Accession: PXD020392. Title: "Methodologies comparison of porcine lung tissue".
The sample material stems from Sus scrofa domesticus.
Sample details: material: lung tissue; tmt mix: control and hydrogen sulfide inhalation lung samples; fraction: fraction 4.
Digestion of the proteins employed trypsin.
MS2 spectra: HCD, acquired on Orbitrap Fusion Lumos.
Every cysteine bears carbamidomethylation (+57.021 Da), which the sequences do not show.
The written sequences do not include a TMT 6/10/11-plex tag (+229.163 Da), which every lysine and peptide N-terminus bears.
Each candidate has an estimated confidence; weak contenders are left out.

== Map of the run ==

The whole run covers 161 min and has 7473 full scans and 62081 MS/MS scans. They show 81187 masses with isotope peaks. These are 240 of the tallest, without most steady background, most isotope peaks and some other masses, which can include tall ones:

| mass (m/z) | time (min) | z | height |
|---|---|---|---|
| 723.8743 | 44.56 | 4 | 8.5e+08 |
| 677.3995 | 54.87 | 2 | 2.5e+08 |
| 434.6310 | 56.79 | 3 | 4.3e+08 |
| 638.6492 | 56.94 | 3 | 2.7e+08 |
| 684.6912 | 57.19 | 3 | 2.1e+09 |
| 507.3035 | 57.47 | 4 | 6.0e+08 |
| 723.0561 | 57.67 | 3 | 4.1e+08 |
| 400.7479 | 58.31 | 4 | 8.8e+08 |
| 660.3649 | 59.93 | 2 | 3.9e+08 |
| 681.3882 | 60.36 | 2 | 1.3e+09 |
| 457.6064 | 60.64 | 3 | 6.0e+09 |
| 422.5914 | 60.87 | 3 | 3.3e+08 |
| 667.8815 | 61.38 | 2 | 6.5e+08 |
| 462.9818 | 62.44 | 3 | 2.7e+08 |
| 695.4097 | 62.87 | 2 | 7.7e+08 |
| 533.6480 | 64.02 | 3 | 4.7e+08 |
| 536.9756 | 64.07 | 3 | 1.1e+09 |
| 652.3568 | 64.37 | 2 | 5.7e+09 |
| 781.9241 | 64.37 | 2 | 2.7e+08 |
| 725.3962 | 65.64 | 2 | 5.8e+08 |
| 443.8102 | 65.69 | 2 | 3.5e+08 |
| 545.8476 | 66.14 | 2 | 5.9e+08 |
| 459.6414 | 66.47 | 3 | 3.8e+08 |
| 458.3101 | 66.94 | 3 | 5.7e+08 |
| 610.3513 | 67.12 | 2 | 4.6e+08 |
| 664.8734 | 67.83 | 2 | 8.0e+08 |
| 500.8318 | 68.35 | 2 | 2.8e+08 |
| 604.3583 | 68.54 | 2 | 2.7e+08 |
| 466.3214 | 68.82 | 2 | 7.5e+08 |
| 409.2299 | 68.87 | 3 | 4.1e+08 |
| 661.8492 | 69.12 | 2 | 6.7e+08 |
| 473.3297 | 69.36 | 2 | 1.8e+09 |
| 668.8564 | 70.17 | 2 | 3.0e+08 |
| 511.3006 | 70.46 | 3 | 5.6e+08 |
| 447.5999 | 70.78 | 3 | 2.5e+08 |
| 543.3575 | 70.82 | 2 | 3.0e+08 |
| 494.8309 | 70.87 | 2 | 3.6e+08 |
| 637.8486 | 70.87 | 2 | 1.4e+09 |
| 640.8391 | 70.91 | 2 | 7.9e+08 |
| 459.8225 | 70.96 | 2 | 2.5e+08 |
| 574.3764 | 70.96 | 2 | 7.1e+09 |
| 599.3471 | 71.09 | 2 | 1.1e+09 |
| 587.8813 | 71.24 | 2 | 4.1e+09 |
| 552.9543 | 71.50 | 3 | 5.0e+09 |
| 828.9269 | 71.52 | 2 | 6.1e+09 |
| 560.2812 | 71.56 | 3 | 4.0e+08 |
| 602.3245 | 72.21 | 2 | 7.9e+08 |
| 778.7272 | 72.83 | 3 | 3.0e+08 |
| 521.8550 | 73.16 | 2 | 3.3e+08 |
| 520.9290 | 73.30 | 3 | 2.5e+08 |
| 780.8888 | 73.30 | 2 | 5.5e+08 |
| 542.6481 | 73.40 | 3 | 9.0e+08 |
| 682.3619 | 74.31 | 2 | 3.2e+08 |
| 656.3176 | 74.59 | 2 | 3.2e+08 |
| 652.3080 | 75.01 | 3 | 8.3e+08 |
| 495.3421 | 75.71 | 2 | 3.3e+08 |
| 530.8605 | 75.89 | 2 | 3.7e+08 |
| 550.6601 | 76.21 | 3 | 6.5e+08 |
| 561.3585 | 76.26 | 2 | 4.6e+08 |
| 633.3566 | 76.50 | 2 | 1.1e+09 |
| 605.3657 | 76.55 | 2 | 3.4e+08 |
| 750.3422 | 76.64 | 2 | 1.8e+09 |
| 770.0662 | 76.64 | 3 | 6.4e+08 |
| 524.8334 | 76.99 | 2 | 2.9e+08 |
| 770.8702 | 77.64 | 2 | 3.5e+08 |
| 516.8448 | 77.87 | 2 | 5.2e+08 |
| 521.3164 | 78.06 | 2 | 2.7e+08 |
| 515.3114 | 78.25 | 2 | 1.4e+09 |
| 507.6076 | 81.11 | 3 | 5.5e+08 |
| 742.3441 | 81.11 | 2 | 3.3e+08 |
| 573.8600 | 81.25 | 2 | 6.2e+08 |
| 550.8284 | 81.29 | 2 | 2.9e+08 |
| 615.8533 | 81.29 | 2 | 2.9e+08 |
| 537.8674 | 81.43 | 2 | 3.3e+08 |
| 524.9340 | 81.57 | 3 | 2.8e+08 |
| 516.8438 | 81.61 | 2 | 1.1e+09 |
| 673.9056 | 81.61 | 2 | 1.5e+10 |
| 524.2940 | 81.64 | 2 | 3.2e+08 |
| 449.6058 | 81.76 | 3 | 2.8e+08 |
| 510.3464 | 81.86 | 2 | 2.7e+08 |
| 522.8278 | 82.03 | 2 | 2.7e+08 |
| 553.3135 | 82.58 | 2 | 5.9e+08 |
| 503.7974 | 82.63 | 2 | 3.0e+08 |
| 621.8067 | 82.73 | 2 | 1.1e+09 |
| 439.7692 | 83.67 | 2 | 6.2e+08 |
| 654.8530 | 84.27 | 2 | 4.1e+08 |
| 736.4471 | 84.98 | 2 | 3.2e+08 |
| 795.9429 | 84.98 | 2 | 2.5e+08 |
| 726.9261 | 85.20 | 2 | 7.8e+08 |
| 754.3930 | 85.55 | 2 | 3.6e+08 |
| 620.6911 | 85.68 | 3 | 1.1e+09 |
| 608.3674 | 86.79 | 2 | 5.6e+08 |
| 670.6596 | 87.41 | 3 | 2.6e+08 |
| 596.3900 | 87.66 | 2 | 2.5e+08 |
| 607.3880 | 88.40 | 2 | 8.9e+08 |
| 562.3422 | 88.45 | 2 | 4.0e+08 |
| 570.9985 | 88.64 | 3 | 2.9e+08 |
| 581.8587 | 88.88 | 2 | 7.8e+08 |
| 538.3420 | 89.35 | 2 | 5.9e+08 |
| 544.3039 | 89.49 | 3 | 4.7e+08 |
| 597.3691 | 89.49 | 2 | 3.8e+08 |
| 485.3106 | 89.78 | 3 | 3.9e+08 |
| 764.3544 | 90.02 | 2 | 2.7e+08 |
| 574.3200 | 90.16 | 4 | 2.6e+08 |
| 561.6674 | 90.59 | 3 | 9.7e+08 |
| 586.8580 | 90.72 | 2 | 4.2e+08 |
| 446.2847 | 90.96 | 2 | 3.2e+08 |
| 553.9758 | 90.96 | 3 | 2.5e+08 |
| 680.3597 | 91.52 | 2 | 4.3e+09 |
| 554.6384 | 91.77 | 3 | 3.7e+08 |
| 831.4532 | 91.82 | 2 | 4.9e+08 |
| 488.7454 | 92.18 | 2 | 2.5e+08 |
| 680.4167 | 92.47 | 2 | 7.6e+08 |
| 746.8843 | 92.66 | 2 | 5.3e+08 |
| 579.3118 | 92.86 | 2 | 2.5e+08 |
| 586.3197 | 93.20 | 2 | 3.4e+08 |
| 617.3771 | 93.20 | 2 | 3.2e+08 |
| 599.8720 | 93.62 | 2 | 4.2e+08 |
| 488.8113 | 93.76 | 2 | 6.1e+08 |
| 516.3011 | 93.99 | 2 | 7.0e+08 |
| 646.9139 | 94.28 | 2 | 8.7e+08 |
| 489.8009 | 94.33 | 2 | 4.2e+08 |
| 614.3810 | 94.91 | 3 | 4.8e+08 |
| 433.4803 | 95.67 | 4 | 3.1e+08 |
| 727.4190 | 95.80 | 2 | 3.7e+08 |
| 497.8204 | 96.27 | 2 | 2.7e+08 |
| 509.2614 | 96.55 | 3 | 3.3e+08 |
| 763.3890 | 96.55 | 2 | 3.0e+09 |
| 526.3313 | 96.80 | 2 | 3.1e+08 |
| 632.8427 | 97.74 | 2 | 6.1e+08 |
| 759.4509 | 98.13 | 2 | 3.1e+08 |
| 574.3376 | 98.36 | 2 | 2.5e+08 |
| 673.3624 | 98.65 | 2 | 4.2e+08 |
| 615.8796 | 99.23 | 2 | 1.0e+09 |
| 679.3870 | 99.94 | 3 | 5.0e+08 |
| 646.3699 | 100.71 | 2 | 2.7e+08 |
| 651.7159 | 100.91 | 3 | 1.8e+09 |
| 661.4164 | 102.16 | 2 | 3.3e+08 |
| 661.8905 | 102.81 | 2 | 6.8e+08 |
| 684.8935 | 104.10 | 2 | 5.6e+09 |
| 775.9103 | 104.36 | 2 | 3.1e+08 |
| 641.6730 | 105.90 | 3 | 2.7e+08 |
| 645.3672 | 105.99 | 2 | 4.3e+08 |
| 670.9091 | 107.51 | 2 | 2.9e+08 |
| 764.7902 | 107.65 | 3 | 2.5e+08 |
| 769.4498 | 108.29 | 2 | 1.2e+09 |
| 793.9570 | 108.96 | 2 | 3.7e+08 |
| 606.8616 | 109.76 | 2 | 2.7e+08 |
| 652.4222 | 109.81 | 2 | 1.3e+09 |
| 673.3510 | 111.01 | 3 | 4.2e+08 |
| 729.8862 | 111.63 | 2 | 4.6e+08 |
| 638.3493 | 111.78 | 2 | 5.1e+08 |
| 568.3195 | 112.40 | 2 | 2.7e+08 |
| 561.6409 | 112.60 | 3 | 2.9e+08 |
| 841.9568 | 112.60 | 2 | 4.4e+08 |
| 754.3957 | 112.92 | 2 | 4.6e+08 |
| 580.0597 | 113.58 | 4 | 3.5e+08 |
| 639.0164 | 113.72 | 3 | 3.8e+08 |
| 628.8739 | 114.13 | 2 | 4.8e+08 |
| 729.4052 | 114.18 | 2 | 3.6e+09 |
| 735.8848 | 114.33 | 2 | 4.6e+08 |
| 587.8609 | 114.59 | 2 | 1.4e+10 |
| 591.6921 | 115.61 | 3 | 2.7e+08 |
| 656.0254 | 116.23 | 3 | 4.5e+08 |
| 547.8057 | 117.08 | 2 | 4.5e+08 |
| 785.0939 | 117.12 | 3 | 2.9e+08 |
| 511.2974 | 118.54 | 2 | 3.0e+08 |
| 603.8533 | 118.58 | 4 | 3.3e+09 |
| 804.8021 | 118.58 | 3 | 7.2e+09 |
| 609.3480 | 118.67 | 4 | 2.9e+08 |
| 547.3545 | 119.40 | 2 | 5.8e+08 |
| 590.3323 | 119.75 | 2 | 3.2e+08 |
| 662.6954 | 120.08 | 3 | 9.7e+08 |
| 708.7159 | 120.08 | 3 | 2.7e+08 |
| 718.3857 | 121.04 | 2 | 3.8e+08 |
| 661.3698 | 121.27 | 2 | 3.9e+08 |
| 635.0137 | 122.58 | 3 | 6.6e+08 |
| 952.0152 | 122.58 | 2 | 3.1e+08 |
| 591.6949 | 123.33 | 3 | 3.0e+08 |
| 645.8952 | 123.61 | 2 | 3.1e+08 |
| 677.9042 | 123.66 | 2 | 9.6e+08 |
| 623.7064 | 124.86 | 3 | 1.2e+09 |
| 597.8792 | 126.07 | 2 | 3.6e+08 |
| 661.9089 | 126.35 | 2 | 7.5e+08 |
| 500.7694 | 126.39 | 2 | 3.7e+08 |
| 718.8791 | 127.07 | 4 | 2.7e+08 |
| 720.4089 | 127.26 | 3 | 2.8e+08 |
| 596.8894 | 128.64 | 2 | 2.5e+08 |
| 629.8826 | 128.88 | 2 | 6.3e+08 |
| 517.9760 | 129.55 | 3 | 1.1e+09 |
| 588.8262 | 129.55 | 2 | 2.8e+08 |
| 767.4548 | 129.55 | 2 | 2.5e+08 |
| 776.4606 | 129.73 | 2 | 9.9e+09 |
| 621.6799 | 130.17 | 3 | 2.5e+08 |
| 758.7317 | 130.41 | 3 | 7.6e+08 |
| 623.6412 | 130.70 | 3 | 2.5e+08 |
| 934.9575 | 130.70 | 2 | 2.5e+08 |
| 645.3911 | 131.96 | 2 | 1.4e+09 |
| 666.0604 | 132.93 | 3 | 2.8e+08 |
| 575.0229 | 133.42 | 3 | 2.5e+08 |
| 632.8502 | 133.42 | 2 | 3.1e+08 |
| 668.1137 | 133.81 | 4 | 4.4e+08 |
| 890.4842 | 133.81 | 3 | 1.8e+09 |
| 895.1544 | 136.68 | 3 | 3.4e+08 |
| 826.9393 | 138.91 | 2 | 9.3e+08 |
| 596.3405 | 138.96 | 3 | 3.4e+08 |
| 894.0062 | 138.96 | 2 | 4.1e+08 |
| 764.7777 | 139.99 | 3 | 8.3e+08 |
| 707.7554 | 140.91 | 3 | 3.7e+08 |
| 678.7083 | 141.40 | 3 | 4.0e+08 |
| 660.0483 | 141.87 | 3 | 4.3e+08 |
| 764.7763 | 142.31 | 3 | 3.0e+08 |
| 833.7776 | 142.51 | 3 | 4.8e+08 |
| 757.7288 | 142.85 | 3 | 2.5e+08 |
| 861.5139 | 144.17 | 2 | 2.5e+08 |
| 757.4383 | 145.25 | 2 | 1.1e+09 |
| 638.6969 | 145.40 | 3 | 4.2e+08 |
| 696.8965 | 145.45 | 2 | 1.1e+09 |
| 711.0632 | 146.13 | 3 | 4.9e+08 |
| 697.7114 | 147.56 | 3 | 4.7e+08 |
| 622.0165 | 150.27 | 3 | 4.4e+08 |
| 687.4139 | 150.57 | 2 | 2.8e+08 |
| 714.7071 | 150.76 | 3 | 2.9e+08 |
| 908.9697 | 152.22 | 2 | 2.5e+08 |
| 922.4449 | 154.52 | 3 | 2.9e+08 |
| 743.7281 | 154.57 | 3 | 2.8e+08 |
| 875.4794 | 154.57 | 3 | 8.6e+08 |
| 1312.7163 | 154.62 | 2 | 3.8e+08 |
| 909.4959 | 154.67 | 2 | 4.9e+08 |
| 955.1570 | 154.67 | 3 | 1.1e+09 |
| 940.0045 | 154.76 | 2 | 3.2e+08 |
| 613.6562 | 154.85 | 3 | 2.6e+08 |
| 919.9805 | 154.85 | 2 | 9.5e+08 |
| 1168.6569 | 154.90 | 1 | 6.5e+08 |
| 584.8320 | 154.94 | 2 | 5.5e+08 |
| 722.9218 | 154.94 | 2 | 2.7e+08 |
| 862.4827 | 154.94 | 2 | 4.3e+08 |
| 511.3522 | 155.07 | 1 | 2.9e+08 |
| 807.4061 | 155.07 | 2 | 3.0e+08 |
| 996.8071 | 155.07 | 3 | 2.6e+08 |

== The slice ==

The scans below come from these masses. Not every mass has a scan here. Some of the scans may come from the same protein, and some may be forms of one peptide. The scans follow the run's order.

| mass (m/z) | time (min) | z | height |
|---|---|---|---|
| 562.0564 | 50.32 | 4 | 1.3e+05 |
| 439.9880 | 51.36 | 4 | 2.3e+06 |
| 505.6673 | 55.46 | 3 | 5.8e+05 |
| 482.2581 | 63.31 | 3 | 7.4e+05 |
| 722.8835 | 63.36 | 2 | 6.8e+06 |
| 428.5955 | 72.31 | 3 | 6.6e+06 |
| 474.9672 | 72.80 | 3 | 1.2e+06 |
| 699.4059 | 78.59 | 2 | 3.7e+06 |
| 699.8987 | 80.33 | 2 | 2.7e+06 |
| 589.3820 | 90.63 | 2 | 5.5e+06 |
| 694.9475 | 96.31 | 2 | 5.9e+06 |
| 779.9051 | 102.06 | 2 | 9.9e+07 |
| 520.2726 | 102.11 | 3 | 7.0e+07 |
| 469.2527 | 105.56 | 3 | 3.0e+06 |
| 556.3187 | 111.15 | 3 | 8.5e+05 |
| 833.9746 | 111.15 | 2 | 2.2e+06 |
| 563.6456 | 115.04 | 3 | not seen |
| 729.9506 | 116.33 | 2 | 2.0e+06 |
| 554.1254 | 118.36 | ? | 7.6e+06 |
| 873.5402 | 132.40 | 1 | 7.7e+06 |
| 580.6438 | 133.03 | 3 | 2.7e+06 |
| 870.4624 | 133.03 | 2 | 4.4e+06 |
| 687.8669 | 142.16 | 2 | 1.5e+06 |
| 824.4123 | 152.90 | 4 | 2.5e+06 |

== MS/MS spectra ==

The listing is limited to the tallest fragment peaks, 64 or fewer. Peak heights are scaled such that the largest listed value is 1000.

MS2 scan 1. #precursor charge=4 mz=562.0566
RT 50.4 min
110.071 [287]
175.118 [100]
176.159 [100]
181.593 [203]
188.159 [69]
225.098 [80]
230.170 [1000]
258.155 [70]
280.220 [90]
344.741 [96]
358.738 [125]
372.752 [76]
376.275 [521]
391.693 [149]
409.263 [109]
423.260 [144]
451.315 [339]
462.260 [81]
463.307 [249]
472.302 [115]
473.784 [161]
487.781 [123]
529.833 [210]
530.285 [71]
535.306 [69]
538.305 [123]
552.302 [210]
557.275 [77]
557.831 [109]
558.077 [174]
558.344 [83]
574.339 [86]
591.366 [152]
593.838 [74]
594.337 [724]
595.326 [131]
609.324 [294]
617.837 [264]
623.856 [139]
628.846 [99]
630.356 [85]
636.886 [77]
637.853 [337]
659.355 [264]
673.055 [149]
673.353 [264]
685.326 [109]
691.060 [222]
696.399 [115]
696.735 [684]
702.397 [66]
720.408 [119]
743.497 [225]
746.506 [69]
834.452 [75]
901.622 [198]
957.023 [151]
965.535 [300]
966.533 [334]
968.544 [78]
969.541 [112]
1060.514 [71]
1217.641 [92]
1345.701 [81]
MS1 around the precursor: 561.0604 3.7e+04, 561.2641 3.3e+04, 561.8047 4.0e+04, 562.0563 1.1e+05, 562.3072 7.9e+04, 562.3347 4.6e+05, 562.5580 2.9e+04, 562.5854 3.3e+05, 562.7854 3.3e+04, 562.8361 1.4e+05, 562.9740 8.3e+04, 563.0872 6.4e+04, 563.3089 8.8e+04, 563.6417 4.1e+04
Hits:
#1 LKNEEDSHNEQSK: near certain, 99%
Explained peaks: 376.28 -> y1 | 463.31 -> y2 | 591.37 -> y3 | 720.41 -> y4 | 834.45 -> y5 | 472.30 -> b4 2+ | 594.34 -> b6 2+ | 637.85 -> b7 2+ | 574.34 -> y3-NH3 | 702.40 -> y4-H2O | 628.85 -> b7-H2O 2+ | 110.07 -> imm(H) | 230.17 -> whole tag

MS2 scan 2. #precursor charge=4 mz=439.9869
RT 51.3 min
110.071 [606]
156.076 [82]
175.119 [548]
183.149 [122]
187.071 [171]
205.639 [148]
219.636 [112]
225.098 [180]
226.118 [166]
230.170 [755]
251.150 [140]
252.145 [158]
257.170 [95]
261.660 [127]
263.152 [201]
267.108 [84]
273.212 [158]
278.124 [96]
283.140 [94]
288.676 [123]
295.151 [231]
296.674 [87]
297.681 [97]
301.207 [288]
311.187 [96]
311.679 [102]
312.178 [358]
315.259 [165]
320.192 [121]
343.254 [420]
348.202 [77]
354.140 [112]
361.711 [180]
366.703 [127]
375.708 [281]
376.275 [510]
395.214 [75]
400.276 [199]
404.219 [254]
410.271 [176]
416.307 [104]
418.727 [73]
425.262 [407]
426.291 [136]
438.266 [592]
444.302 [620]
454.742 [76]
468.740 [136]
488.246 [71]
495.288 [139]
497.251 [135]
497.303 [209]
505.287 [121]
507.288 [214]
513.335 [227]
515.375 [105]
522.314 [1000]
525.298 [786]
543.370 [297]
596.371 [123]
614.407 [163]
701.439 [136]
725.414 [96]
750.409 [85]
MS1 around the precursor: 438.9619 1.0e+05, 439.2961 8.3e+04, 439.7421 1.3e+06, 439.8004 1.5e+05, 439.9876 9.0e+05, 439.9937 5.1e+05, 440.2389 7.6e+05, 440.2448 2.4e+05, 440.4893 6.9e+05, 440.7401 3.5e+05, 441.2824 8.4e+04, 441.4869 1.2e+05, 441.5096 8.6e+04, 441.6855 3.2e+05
Hits:
#1 AHSPQGEGEIPLHR: near certain, 99%
Explained peaks: 175.12 -> y1 | 312.18 -> y2 | 425.26 -> y3 | 522.31 -> y4 | 261.66 -> y4 2+ | 301.21 -> b1 | 438.27 -> b2 | 219.64 -> b2 2+ | 525.30 -> b3 | 263.15 -> b3 2+ | 311.68 -> b4 2+ | 750.41 -> b5 | 375.71 -> b5 2+ | 404.22 -> b6 2+ | 468.74 -> b7 2+ | 497.25 -> b8 2+ | 295.15 -> y2-NH3 | 505.29 -> y4-NH3 | 507.29 -> b3-H2O | 366.70 -> b5-H2O 2+ | 395.21 -> b6-H2O 2+ | 488.25 -> b8-H2O 2+ | 273.21 -> a1 | 410.27 -> a2 | 497.30 -> a3 | 187.07 -> internal-GE | 225.10 -> internal-HS | 226.12 -> internal-PQ | 251.15 -> internal-LH | 283.14 -> internal-PQG | 348.20 -> internal-PLH | 110.07 -> imm(H) | 230.17 -> whole tag

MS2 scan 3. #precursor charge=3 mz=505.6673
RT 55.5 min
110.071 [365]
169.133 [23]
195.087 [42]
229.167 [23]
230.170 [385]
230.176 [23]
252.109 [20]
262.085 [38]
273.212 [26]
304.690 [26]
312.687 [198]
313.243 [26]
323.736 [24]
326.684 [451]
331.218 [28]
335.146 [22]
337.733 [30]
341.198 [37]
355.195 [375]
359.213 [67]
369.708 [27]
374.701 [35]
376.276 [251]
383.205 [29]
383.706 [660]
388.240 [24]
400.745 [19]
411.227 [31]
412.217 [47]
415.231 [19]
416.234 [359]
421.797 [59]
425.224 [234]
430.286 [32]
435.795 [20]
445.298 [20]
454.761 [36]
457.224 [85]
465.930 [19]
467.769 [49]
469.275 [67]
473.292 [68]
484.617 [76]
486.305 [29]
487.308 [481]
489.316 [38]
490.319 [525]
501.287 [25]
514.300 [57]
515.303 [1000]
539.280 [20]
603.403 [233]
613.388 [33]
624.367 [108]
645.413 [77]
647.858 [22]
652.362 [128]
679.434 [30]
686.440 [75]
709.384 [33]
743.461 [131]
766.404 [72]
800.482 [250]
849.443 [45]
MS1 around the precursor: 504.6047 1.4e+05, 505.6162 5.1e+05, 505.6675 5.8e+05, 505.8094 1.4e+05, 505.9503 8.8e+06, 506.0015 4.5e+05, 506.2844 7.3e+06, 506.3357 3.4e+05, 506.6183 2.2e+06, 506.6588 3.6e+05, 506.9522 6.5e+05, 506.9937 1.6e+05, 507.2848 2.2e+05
Hits:
#1 TRRAVVLNK: long shot, 15%
#2 SKPVPATK: long shot, 10%
Explained peaks under the best match: 376.28 -> y1 | 490.32 -> y2 | 603.40 -> y3 | 331.22 -> b1 | 473.29 -> y2-NH3 | 230.17 -> whole tag

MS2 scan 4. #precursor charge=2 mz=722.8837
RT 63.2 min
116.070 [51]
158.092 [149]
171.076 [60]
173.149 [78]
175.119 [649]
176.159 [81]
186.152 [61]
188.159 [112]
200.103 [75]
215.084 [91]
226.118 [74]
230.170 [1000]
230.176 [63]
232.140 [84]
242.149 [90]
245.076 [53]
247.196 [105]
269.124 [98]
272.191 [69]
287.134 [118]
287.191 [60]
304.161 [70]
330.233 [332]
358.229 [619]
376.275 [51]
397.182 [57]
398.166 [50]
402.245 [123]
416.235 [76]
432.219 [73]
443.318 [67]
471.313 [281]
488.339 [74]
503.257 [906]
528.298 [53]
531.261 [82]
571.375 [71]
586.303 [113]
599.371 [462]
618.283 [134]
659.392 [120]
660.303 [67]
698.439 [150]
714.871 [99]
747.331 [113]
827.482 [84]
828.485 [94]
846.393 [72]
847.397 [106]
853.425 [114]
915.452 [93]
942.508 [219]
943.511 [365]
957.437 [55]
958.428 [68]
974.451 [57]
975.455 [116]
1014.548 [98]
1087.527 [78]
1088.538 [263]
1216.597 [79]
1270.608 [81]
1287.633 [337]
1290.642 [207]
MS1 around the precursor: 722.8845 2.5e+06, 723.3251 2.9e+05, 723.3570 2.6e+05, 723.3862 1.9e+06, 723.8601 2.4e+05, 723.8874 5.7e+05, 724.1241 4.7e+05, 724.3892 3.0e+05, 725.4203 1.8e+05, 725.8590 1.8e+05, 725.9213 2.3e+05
Hits:
#1 QLQVEDAQER: near certain, 99%
Explained peaks: 175.12 -> y1 | 304.16 -> y2 | 432.22 -> y3 | 503.26 -> y4 | 618.28 -> y5 | 747.33 -> y6 | 846.39 -> y7 | 974.45 -> y8 | 1087.53 -> y9 | 358.23 -> b1 | 471.31 -> b2 | 599.37 -> b3 | 698.44 -> b4 | 827.48 -> b5 | 942.51 -> b6 | 158.09 -> y1-NH3 | 287.13 -> y2-NH3 | 330.23 -> a1 | 443.32 -> a2 | 571.38 -> a3 | 200.10 -> internal-AQ | 242.15 -> internal-LQ | 245.08 -> internal-ED | 230.17 -> whole tag

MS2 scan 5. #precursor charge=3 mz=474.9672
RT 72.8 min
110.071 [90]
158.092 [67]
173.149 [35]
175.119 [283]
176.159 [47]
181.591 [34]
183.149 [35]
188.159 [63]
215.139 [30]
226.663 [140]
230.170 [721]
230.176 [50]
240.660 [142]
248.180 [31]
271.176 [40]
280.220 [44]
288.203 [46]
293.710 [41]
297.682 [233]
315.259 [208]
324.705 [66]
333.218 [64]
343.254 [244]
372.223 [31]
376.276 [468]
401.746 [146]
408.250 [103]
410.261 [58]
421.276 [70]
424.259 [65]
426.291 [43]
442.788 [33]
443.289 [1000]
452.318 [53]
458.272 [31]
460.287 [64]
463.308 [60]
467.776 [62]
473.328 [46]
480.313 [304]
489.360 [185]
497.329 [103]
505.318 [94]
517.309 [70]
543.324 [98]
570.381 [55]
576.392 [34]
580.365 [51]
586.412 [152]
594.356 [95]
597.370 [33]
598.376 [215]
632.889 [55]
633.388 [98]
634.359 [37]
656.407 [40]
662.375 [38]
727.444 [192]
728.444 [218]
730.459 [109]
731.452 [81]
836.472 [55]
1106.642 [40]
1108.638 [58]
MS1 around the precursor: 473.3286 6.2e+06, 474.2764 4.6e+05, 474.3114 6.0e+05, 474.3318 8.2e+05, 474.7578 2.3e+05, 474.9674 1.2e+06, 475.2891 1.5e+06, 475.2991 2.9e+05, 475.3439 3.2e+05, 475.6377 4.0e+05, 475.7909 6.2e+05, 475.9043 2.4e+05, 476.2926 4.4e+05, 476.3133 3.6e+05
Hits:
#1 IHNVGSPLK: near certain, 99%
Explained peaks: 376.28 -> y1 | 489.36 -> y2 | 586.41 -> y3 | 293.71 -> y3 2+ | 730.46 -> y5 | 343.25 -> b1 | 480.31 -> b2 | 240.66 -> b2 2+ | 594.36 -> b3 | 297.68 -> b3 2+ | 315.26 -> a1 | 452.32 -> a2 | 110.07 -> imm(H) | 230.17 -> whole tag

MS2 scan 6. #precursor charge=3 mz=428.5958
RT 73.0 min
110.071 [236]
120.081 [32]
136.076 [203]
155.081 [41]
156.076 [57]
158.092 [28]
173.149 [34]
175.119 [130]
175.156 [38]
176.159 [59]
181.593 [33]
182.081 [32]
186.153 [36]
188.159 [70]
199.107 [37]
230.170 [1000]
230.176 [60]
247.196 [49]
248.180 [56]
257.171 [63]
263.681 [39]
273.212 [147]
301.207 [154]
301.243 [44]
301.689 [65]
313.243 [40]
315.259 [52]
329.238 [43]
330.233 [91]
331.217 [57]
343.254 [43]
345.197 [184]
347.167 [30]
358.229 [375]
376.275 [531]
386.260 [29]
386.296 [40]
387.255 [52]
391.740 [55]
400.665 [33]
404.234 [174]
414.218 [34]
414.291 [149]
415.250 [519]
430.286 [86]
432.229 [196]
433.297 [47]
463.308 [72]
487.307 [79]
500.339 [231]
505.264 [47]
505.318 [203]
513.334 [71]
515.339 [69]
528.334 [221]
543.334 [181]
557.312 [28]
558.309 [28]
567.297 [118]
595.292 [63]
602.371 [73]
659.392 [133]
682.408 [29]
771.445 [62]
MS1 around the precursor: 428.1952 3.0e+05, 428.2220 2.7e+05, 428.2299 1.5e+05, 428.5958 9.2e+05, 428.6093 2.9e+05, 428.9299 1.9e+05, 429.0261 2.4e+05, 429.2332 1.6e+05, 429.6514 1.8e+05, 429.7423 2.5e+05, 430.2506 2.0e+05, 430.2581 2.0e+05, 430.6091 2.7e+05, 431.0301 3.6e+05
Hits:
#1 QGLPGPEK: near certain, 99%
Explained peaks: 376.28 -> y1 | 505.32 -> y2 | 602.37 -> y3 | 301.69 -> y3 2+ | 659.39 -> y4 | 358.23 -> b1 | 415.25 -> b2 | 528.33 -> b3 | 682.41 -> b5 | 487.31 -> y2-H2O | 330.23 -> a1 | 387.26 -> a2 | 500.34 -> a3 | 230.17 -> whole tag

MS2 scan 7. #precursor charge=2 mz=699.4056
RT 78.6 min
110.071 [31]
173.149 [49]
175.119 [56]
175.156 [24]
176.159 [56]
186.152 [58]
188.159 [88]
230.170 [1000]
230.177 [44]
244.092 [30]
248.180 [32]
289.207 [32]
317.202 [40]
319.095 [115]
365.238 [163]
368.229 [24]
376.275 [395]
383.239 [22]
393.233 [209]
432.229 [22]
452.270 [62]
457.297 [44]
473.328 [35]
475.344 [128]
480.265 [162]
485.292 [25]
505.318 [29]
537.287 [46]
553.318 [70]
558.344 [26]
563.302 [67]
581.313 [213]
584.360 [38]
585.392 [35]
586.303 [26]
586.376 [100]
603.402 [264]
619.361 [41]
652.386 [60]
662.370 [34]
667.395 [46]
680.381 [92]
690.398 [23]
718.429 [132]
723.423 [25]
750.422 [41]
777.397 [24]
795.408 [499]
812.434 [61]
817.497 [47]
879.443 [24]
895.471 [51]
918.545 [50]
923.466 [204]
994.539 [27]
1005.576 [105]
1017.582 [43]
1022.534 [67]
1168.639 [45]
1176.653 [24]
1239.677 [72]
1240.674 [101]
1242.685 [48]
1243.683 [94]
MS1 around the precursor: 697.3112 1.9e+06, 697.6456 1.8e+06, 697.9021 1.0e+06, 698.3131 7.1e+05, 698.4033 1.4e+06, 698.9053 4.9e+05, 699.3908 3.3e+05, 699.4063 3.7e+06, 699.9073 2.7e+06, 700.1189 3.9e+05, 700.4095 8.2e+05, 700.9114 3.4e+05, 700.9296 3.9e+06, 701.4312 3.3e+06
Hits: none found

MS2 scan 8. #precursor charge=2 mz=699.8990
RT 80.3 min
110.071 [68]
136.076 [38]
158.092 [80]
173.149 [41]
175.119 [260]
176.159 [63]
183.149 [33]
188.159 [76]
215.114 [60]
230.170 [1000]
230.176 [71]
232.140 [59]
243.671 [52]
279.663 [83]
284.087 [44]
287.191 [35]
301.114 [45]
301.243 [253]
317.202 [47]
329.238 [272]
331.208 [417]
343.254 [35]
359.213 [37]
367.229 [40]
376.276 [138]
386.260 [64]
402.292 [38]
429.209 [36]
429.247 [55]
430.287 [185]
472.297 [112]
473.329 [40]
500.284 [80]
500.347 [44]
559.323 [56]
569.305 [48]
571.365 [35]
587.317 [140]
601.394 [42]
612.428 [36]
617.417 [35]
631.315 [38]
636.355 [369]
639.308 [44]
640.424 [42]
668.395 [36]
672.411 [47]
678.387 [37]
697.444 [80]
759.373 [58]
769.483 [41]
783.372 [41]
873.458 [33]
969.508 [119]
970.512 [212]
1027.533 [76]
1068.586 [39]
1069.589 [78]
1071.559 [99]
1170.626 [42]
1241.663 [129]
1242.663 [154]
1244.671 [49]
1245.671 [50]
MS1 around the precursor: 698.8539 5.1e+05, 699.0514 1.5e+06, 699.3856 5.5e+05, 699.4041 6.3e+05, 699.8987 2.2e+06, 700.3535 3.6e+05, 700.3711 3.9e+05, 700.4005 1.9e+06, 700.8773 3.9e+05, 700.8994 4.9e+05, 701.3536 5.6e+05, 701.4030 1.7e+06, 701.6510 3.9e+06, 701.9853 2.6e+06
Hits:
#1 VTPLGAGQDVGR: near certain, 99%
Explained peaks: 175.12 -> y1 | 232.14 -> y2 | 331.21 -> y3 | 631.32 -> y6 | 759.37 -> y8 | 969.51 -> y10 | 329.24 -> b1 | 430.29 -> b2 | 640.42 -> b4 | 697.44 -> b5 | 1068.59 -> b9 | 158.09 -> y1-NH3 | 215.11 -> y2-NH3 | 429.21 -> y4-NH3 | 301.24 -> a1 | 402.29 -> a2 | 612.43 -> a4 | 301.11 -> internal-GQD | 230.17 -> whole tag

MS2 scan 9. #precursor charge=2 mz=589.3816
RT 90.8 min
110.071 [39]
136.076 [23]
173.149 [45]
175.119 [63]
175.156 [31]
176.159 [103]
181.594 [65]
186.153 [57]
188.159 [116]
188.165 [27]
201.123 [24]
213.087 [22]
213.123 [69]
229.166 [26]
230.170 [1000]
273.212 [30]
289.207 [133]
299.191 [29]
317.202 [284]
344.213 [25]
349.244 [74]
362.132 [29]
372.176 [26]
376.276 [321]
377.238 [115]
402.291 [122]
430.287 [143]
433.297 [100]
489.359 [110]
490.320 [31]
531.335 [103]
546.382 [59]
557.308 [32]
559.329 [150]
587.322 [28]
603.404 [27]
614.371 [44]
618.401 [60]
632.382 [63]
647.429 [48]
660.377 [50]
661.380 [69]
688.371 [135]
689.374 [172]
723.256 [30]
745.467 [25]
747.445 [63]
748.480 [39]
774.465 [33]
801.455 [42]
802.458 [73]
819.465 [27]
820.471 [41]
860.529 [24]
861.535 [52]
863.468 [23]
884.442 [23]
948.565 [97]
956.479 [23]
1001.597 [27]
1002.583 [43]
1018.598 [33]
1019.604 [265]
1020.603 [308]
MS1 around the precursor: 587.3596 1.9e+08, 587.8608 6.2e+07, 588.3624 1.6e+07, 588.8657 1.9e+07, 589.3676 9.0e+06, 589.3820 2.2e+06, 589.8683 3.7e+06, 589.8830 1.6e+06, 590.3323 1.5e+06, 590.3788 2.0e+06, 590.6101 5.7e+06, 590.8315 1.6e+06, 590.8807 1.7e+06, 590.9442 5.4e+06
Hits:
#1 SLTTLGK: near certain, 99%
Explained peaks: 376.28 -> y1 | 433.30 -> y2 | 546.38 -> y3 | 647.43 -> y4 | 748.48 -> y5 | 317.20 -> b1 | 430.29 -> b2 | 531.34 -> b3 | 632.38 -> b4 | 745.47 -> b5 | 614.37 -> b4-H2O | 289.21 -> a1 | 402.29 -> a2 | 230.17 -> whole tag

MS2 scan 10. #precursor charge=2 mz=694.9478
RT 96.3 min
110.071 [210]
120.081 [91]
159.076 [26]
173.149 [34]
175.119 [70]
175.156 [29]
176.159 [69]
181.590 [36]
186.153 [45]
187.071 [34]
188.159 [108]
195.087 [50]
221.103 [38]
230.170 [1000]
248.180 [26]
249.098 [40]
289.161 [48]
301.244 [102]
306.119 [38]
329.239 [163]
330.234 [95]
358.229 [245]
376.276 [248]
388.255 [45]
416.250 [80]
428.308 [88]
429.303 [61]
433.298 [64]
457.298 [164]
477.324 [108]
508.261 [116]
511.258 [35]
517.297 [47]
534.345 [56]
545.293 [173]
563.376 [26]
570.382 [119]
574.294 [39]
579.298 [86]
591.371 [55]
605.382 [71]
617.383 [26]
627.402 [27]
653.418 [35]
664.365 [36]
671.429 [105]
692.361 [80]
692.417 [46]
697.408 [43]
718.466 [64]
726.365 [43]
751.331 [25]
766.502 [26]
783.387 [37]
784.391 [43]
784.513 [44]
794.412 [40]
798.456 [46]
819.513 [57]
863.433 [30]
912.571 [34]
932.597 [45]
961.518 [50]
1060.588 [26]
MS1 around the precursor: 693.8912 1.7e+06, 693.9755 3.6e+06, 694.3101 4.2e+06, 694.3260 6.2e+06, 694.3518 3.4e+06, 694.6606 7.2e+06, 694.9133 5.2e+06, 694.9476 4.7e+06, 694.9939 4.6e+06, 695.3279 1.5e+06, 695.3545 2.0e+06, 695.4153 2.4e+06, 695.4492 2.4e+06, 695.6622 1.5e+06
Hits:
#1 QVLTLQTK: near certain, 99%
Explained peaks: 376.28 -> y1 | 477.32 -> y2 | 605.38 -> y3 | 718.47 -> y4 | 819.51 -> y5 | 932.60 -> y6 | 358.23 -> b1 | 457.30 -> b2 | 570.38 -> b3 | 671.43 -> b4 | 784.51 -> b5 | 912.57 -> b6 | 653.42 -> b4-H2O | 766.50 -> b5-H2O | 330.23 -> a1 | 429.30 -> a2 | 230.17 -> whole tag
Probably co-isolated: YDAFGEDSSSAM[+15.9949]GVENR (3+), giving 175.12 -> y1 | 289.16 -> y2 | 508.26 -> b2 | 574.29 -> y5 | 579.30 -> b3 | 726.37 -> b4 | 783.39 -> b5

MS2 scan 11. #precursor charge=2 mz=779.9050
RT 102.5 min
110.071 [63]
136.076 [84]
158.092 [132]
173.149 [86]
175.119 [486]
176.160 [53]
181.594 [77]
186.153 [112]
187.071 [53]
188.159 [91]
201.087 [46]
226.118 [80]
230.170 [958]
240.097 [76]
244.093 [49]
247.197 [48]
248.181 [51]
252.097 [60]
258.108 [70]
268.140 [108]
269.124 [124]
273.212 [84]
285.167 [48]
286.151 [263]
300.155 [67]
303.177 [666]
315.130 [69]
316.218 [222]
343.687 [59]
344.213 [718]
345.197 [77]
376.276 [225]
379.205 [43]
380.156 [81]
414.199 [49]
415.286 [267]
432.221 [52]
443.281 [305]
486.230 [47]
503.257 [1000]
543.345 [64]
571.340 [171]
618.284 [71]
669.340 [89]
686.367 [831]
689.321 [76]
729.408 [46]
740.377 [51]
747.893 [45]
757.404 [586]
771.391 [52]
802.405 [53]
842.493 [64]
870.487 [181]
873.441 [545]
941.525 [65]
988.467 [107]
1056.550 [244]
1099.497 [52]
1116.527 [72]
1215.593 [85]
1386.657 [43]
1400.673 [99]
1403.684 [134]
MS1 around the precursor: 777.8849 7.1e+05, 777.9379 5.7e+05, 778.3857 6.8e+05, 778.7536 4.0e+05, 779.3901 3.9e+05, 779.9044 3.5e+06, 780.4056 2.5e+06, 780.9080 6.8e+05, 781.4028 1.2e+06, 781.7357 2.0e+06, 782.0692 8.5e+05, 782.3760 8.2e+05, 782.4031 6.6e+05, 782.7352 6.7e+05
Hits:
#1 NVQDAIADAEQR: near certain, 99%
Explained peaks: 175.12 -> y1 | 303.18 -> y2 | 432.22 -> y3 | 503.26 -> y4 | 618.28 -> y5 | 689.32 -> y6 | 802.41 -> y7 | 873.44 -> y8 | 988.47 -> y9 | 1116.53 -> y10 | 1215.59 -> y11 | 344.21 -> b1 | 443.28 -> b2 | 571.34 -> b3 | 686.37 -> b4 | 757.40 -> b5 | 870.49 -> b6 | 941.53 -> b7 | 1056.55 -> b8 | 158.09 -> y1-NH3 | 285.17 -> y2-H2O | 286.15 -> y2-NH3 | 486.23 -> y4-NH3 | 1099.50 -> y10-NH3 | 669.34 -> b4-NH3 | 740.38 -> b5-NH3 | 316.22 -> a1 | 415.29 -> a2 | 543.35 -> a3 | 729.41 -> a5 | 842.49 -> a6 | 771.39 -> precursor-NH3 2+ | 187.07 -> internal-DA | 201.09 -> internal-AE | 240.10 -> internal-EQ-H2O | 244.09 -> internal-QD | 258.11 -> internal-EQ | 300.16 -> internal-DAI | 315.13 -> internal-QDA | 414.20 -> internal-VQDA | 230.17 -> whole tag

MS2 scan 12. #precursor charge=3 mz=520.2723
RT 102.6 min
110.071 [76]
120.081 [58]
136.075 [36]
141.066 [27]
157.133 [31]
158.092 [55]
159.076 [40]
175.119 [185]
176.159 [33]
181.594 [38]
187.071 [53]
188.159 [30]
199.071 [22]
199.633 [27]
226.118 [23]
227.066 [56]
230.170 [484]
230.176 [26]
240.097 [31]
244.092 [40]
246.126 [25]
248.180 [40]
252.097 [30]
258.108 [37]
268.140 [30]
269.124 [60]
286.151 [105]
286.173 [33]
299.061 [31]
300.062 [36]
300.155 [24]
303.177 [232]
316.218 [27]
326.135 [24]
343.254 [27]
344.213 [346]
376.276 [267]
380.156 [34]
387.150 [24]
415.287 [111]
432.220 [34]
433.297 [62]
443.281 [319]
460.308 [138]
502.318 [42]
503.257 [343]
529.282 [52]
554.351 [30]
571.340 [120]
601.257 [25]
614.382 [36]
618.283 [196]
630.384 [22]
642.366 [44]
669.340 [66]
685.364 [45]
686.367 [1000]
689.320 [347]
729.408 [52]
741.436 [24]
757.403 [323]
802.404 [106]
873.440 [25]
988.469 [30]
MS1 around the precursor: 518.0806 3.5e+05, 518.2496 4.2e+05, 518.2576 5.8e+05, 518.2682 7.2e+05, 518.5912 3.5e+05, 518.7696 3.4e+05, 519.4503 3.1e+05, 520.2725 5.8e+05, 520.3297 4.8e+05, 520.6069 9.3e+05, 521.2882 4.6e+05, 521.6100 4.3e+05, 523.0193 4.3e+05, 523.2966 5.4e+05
Same neutral mass as scan 11, at another charge and at about the same time. Shared peaks include that scan's y2, y3, y4, y5, y6, y7, y8 and y9.
Hits:
#1 NVQDAIADAEQR: near certain, 99%
Explained peaks: 175.12 -> y1 | 303.18 -> y2 | 432.22 -> y3 | 503.26 -> y4 | 618.28 -> y5 | 689.32 -> y6 | 802.40 -> y7 | 873.44 -> y8 | 988.47 -> y9 | 344.21 -> b1 | 443.28 -> b2 | 571.34 -> b3 | 686.37 -> b4 | 757.40 -> b5 | 158.09 -> y1-NH3 | 286.15 -> y2-NH3 | 601.26 -> y5-NH3 | 669.34 -> b4-NH3 | 316.22 -> a1 | 415.29 -> a2 | 729.41 -> a5 | 159.08 -> internal-DA-CO | 187.07 -> internal-DA | 240.10 -> internal-EQ-H2O | 244.09 -> internal-QD | 258.11 -> internal-EQ | 300.16 -> internal-DAI | 387.15 -> internal-ADAE | 230.17 -> whole tag

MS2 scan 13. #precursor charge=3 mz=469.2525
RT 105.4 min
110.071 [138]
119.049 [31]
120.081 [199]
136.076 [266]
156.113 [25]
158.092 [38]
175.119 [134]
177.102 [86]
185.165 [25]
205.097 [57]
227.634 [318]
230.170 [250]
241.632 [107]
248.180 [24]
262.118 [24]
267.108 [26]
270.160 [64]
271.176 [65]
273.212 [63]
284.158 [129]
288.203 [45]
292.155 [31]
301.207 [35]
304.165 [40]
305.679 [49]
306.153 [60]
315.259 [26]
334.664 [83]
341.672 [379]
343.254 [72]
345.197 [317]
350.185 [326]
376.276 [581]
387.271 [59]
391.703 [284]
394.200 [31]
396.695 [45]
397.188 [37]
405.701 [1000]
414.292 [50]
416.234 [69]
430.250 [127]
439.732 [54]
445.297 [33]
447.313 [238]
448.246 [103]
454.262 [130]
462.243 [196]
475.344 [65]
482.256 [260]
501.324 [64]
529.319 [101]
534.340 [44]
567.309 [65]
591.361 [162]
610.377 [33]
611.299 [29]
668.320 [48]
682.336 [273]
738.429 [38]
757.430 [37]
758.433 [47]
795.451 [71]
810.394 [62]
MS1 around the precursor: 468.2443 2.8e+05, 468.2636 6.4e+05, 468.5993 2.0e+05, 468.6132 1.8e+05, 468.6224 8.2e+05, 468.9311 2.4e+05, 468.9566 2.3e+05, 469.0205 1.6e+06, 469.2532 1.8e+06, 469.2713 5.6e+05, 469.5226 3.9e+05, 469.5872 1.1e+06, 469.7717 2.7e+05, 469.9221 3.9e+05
Hits:
#1 DHEGFGFVLR: near certain, 99%
Explained peaks: 175.12 -> y1 | 288.20 -> y2 | 387.27 -> y3 | 534.34 -> y4 | 591.36 -> y5 | 738.43 -> y6 | 795.45 -> y7 | 345.20 -> b1 | 482.26 -> b2 | 241.63 -> b2 2+ | 611.30 -> b3 | 306.15 -> b3 2+ | 668.32 -> b4 | 334.66 -> b4 2+ | 158.09 -> y1-NH3 | 271.18 -> y2-NH3 | 454.26 -> a2 | 262.12 -> internal-GFG | 304.17 -> internal-GFV | 110.07 -> imm(H) | 120.08 -> imm(F) | 230.17 -> whole tag
Probably co-isolated: AEHDQLLLNYAK (4+), giving 376.28 -> y1 | 430.25 -> b2 | 447.31 -> y2 | 567.31 -> b3 | 610.38 -> y3 | 682.34 -> b4 | 810.39 -> b5

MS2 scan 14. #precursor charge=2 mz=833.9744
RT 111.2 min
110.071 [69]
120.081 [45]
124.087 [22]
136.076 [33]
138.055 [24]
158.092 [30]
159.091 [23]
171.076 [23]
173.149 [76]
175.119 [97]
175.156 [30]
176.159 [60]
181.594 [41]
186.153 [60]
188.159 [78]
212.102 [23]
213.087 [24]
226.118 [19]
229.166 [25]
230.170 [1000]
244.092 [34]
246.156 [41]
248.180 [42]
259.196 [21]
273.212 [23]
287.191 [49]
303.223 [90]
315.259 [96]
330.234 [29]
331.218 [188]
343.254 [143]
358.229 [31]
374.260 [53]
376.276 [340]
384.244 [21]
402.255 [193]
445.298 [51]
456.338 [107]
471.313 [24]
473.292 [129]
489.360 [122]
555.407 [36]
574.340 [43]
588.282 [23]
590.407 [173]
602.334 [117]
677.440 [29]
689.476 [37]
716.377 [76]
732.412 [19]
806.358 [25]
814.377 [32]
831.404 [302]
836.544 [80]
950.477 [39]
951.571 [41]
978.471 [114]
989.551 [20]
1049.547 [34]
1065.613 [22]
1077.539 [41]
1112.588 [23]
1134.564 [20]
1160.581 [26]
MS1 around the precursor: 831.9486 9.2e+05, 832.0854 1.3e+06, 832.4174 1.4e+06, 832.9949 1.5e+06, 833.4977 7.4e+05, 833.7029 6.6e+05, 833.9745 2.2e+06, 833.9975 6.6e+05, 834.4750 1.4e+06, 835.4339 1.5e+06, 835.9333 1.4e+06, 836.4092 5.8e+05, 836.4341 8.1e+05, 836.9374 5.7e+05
Hits:
#1 TAAENDFVTLK: near certain, 99%
Explained peaks: 376.28 -> y1 | 489.36 -> y2 | 590.41 -> y3 | 689.48 -> y4 | 836.54 -> y5 | 951.57 -> y6 | 1065.61 -> y7 | 331.22 -> b1 | 402.26 -> b2 | 473.29 -> b3 | 602.33 -> b4 | 716.38 -> b5 | 831.40 -> b6 | 978.47 -> b7 | 1077.54 -> b8 | 384.24 -> b2-H2O | 814.38 -> b6-NH3 | 1160.58 -> b9-H2O | 303.22 -> a1 | 374.26 -> a2 | 445.30 -> a3 | 574.34 -> a4 | 950.48 -> a7 | 1049.55 -> a8 | 244.09 -> internal-EN | 120.08 -> imm(F) | 230.17 -> whole tag

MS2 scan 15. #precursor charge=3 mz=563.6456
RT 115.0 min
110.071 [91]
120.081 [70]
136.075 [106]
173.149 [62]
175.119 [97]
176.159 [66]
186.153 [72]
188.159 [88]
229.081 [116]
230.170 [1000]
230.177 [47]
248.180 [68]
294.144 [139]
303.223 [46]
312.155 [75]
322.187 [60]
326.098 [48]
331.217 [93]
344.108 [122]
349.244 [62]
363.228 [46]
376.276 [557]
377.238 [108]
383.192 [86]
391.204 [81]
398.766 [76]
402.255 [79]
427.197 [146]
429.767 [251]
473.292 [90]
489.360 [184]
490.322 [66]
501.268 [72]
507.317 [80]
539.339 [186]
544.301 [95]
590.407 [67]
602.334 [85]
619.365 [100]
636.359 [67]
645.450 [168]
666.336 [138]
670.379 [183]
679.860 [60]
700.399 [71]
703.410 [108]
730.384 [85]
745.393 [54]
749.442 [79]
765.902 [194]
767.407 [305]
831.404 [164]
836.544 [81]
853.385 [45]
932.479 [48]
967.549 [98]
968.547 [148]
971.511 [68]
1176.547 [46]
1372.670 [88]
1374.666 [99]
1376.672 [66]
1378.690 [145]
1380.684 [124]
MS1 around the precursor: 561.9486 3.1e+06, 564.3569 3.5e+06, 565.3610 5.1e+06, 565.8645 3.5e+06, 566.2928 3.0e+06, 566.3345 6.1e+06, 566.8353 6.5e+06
Against scan 14, this peptide measures about 21.98 Da heavier. Shared peaks include scan 14's b1, b2, b3, b4, y1, y2, y3 and y5. Moved by the same mass: scan 14's b6 to 853.39.
Hits:
#1 TAAENDFVTLK plus a sodium ion in place of a proton (+21.982 Da), site not determined: very likely, 90%
Explained peaks: 376.28 -> y1 | 489.36 -> y2 | 590.41 -> y3 | 836.54 -> y5 | 544.30 -> y7 2+ | 679.86 -> y10 2+ | 331.22 -> b1 | 402.26 -> b2 | 473.29 -> b3 | 602.33 -> b4 | 853.39 -> b6 | 303.22 -> a1 | 120.08 -> imm(F) | 230.17 -> whole tag

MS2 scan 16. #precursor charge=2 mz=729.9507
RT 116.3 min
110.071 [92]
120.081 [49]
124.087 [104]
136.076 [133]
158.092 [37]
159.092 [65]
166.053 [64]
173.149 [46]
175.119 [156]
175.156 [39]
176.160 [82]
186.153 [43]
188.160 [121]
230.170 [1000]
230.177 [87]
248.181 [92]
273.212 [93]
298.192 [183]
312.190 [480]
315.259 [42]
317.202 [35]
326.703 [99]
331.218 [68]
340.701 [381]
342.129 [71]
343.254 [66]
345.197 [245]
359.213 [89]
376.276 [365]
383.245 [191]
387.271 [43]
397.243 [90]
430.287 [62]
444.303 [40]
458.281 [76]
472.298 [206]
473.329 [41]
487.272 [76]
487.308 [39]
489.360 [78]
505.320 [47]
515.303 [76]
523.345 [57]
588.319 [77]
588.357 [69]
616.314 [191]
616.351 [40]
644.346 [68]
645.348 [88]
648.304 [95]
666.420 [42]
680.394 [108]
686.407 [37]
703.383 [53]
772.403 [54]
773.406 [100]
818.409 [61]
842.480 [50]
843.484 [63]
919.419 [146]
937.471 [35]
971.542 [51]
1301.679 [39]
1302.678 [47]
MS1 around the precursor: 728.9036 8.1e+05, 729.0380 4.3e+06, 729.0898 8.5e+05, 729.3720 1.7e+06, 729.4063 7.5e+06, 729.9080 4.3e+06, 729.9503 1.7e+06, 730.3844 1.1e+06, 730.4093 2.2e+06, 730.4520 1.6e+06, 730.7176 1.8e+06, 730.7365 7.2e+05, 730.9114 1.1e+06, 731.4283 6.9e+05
Hits:
#1 EQEILQLK: likely, 65%
Explained peaks: 376.28 -> y1 | 489.36 -> y2 | 359.21 -> b1 | 487.27 -> b2 | 616.31 -> b3 | 842.48 -> b5 | 331.22 -> a1 | 588.32 -> a3 | 230.17 -> whole tag
Probably co-isolated: DLGEQYFK (2+), giving 458.28 -> b2 | 515.30 -> b3 | 523.35 -> y2 | 644.35 -> b4 | 686.41 -> y3 | 772.40 -> b5

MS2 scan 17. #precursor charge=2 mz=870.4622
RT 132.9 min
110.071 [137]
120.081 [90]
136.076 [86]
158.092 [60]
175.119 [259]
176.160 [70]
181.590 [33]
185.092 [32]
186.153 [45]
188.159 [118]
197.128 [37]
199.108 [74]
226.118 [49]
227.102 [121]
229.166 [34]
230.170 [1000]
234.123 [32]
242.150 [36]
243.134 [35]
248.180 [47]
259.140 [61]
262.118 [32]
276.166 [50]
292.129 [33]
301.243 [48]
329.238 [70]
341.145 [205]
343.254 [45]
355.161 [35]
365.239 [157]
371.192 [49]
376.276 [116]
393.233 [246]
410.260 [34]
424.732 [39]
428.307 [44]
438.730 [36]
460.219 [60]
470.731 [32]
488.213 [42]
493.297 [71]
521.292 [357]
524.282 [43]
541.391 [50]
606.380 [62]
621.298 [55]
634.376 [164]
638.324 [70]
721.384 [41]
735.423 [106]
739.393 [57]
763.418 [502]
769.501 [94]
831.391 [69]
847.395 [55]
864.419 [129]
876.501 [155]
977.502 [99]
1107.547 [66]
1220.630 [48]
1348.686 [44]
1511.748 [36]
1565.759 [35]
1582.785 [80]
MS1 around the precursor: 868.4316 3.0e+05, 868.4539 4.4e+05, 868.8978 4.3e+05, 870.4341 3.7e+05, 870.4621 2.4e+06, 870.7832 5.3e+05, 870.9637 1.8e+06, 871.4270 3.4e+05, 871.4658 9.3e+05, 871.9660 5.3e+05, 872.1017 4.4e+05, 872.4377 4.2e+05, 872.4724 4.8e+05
Hits:
#1 YQLEIPENFTTR: near certain, 99%
Explained peaks: 175.12 -> y1 | 276.17 -> y2 | 524.28 -> y4 | 638.32 -> y5 | 864.42 -> y7 | 977.50 -> y8 | 393.23 -> b1 | 521.29 -> b2 | 634.38 -> b3 | 763.42 -> b4 | 876.50 -> b5 | 158.09 -> y1-NH3 | 259.14 -> y2-NH3 | 621.30 -> y5-NH3 | 847.40 -> y7-NH3 | 365.24 -> a1 | 493.30 -> a2 | 606.38 -> a3 | 735.42 -> a4 | 199.11 -> internal-PE-CO | 227.10 -> internal-PE | 234.12 -> internal-NF-CO | 242.15 -> internal-QL | 243.13 -> internal-LE | 262.12 -> internal-NF | 341.15 -> internal-PEN | 371.19 -> internal-QLE | 488.21 -> internal-PENF | 120.08 -> imm(F) | 136.08 -> imm(Y) | 230.17 -> whole tag

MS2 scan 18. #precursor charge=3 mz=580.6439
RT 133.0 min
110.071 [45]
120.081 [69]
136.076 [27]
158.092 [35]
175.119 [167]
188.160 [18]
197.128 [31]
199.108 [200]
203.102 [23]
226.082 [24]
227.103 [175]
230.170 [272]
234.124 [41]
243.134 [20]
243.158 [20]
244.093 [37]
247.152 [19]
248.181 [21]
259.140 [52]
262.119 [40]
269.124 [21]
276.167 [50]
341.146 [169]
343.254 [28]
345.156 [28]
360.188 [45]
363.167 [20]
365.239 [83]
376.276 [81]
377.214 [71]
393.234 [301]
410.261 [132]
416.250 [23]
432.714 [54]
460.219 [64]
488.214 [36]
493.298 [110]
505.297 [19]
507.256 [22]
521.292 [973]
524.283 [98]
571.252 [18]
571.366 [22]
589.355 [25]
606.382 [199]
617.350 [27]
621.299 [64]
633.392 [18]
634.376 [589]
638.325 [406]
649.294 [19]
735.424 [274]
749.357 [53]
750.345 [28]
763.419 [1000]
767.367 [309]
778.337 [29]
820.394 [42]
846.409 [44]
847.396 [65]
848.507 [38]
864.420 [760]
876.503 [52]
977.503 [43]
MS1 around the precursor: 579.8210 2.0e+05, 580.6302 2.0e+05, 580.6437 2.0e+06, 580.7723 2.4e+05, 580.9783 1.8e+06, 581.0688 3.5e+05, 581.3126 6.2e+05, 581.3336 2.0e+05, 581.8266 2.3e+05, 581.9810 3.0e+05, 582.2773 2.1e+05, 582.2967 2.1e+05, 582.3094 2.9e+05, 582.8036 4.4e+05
The same neutral mass as scan 17, in a different charge state and at about the same time. Shared peaks include scan 17's b4, b5, y1, y2, y4, y5, y7 and y8.
Hits:
#1 YQLEIPENFTTR: near certain, 99%
Explained peaks: 175.12 -> y1 | 276.17 -> y2 | 377.21 -> y3 | 524.28 -> y4 | 638.33 -> y5 | 767.37 -> y6 | 864.42 -> y7 | 432.71 -> y7 2+ | 977.50 -> y8 | 393.23 -> b1 | 521.29 -> b2 | 634.38 -> b3 | 763.42 -> b4 | 876.50 -> b5 | 158.09 -> y1-NH3 | 259.14 -> y2-NH3 | 360.19 -> y3-NH3 | 507.26 -> y4-NH3 | 621.30 -> y5-NH3 | 749.36 -> y6-H2O | 750.35 -> y6-NH3 | 846.41 -> y7-H2O | 847.40 -> y7-NH3 | 617.35 -> b3-NH3 | 365.24 -> a1 | 493.30 -> a2 | 606.38 -> a3 | 735.42 -> a4 | 848.51 -> a5 | 199.11 -> internal-PE-CO | 203.10 -> internal-TT | 226.08 -> internal-EN-H2O | 227.10 -> internal-PE | 234.12 -> internal-NF-CO | 243.13 -> internal-LE | 244.09 -> internal-EN | 262.12 -> internal-NF | 341.15 -> internal-PEN | 345.16 -> internal-NFT-H2O | 363.17 -> internal-NFT | 488.21 -> internal-PENF | 120.08 -> imm(F) | 136.08 -> imm(Y) | 230.17 -> whole tag

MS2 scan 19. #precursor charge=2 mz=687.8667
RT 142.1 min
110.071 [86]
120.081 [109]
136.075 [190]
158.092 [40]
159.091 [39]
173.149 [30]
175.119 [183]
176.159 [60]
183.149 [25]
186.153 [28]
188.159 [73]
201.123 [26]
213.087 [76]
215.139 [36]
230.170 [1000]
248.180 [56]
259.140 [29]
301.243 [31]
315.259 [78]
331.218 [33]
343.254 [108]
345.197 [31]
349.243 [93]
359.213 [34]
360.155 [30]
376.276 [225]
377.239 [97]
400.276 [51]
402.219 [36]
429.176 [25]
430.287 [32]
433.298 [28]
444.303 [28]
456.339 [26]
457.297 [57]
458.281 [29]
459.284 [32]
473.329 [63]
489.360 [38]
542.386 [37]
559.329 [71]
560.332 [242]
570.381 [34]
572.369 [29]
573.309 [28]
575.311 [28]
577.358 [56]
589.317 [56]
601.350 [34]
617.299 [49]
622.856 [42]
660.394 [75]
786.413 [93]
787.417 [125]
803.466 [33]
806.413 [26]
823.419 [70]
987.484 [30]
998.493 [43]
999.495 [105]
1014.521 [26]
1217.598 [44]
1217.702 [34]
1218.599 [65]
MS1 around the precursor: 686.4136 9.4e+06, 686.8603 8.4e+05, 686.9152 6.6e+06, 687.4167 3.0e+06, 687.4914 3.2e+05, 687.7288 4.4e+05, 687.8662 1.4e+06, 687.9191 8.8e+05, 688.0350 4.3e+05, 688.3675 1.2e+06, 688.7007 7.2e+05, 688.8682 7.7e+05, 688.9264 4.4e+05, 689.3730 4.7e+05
Hits:
#1 FPDFSYITR: toss-up, 45%
Explained peaks: 175.12 -> y1 | 786.41 -> y6 | 998.49 -> y8 | 377.24 -> b1 | 589.32 -> b3 | 823.42 -> b5 | 158.09 -> y1-NH3 | 259.14 -> y2-NH3 | 349.24 -> a1 | 360.16 -> internal-PDF | 120.08 -> imm(F) | 136.08 -> imm(Y) | 230.17 -> whole tag

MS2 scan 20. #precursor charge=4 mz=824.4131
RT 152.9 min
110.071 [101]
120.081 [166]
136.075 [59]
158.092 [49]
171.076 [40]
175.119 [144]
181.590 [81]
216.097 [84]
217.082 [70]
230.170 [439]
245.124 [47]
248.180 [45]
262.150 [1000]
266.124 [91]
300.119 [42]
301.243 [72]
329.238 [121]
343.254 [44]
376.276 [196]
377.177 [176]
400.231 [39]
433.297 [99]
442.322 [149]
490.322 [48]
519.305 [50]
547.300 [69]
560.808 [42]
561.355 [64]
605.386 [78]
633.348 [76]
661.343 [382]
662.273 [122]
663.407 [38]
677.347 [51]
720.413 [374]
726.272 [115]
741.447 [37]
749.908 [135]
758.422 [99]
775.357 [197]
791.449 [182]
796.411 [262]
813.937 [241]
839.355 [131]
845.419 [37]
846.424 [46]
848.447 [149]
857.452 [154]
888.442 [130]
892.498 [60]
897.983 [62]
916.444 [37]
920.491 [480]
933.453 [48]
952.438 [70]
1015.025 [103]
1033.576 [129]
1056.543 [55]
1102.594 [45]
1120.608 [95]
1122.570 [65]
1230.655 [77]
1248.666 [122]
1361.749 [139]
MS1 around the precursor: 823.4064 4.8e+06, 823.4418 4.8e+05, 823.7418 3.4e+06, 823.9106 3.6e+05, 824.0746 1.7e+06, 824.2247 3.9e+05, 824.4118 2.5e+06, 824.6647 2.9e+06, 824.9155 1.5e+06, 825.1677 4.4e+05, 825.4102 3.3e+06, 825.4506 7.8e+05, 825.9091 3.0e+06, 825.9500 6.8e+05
Hits:
#1 VLYDAEISQIHQSVTDTNVILSM[+15.9949]DN[+0.9840]SR: near certain, 99%
Explained peaks: 175.12 -> y1 | 262.15 -> y2 | 377.18 -> y3 | 726.27 -> y6 | 839.36 -> y7 | 952.44 -> y8 | 329.24 -> b1 | 442.32 -> b2 | 605.39 -> b3 | 720.41 -> b4 | 791.45 -> b5 | 920.49 -> b6 | 1033.58 -> b7 | 1120.61 -> b8 | 1248.67 -> b9 | 1361.75 -> b10 | 749.91 -> b11 2+ | 813.94 -> b12 2+ | 857.45 -> b13 2+ | 1015.03 -> b16 2+ | 1122.57 -> b18 2+ | 158.09 -> y1-NH3 | 245.12 -> y2-NH3 | 662.27 -> y6-CH4SO | 775.36 -> y7-CH4SO | 888.44 -> y8-CH4SO | 1102.59 -> b8-H2O | 1230.66 -> b9-H2O | 848.45 -> b13-H2O 2+ | 897.98 -> b14-H2O 2+ | 1056.54 -> b17-H2O 2+ | 301.24 -> a1 | 892.50 -> a6 | 216.10 -> internal-SQ | 217.08 -> internal-TD | 266.12 -> internal-HQ | 110.07 -> imm(H) | 136.08 -> imm(Y) | 230.17 -> whole tag

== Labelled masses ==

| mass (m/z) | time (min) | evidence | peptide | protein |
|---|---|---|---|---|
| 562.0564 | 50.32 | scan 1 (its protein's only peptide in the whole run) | LKNEEDSHNEQSK | FAM204A (rests on one peptide) |
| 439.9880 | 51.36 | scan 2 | AHSPQGEGEIPLHR | SH3 and multiple ankyrin repeat domains protein 3 (A0A8D1INV5) |
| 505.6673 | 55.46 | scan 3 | TRRAVVLNK (only a guess) | - |
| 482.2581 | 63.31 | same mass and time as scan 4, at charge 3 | QLQVEDAQER | SH3 and multiple ankyrin repeat domains protein 3 (A0A8D1INV5) |
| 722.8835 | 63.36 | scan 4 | QLQVEDAQER | SH3 and multiple ankyrin repeat domains protein 3 (A0A8D1INV5) |
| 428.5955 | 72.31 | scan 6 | QGLPGPEK | SH3 and multiple ankyrin repeat domains protein 3 (A0A8D1INV5) |
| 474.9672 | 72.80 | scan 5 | IHNVGSPLK | DNA mismatch repair protein (A0A8D1R0T4) |
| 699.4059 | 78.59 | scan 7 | unassigned | - |
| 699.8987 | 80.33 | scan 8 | VTPLGAGQDVGR | Integrator complex subunit 11 (A0A480SL68) |
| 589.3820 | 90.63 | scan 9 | SLTTLGK | plus-end-directed kinesin ATPase (A0A8D0V1D6) |
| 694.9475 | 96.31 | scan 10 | QVLTLQTK | DNA mismatch repair protein (A0A8D1R0T4) |
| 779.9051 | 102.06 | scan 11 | NVQDAIADAEQR | KRT2 of Homo sapiens (or a close relative), a contaminant |
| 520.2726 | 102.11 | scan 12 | NVQDAIADAEQR | KRT2 of Homo sapiens (or a close relative), a contaminant |
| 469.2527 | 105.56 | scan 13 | DHEGFGFVLR | SH3 and multiple ankyrin repeat domains protein 3 (A0A8D1INV5) |
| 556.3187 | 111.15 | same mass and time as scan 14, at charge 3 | TAAENDFVTLK | KRT2 of Homo sapiens (or a close relative), a contaminant |
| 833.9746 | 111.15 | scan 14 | TAAENDFVTLK | KRT2 of Homo sapiens (or a close relative), a contaminant |
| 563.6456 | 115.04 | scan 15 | TAAENDFVTLK with a sodium ion in place of a proton (+21.982 Da); the site is not settled | KRT2 of Homo sapiens (or a close relative), a contaminant |
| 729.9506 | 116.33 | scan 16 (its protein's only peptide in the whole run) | EQEILQLK (uncertain) | Golgin subfamily A member 1 (A0A8D0U211), if the peptide is right (rests on one peptide) |
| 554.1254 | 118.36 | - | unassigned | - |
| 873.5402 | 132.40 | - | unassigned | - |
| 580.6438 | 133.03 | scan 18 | YQLEIPENFTTR | DNA mismatch repair protein (A0A8D1R0T4) |
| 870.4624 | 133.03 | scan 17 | YQLEIPENFTTR | DNA mismatch repair protein (A0A8D1R0T4) |
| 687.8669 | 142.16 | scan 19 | FPDFSYITR (only a guess) | Integrator complex subunit 11 (A0A480SL68), if the peptide is right |
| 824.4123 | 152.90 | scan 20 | VLYDAEISQIHQSVTDTNVILSM[+15.9949]DN[+0.9840]SR | KRT2 of Homo sapiens (or a close relative), a contaminant |

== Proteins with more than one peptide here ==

- Scans 2, 4, 6 and 13: 4 peptides of SH3 and multiple ankyrin repeat domains protein 3 (A0A8D1INV5). These scans cover residues 555-568, 652-661, 837-844 and 1033-1042 of its 1811 residues.
- Scans 5, 10, 17 and 18: 3 peptides of DNA mismatch repair protein (A0A8D1R0T4). These scans cover residues 827-835, 891-898 and 979-990 of its 1363 residues.
- Scans 11, 12, 14, 15 and 20: 3 peptides of Keratin, type II cytoskeletal 2 epidermal (KRT2, P35908, Homo sapiens), a common contaminant. These scans cover residues 276-286, 315-341 and 419-430 of its 639 residues.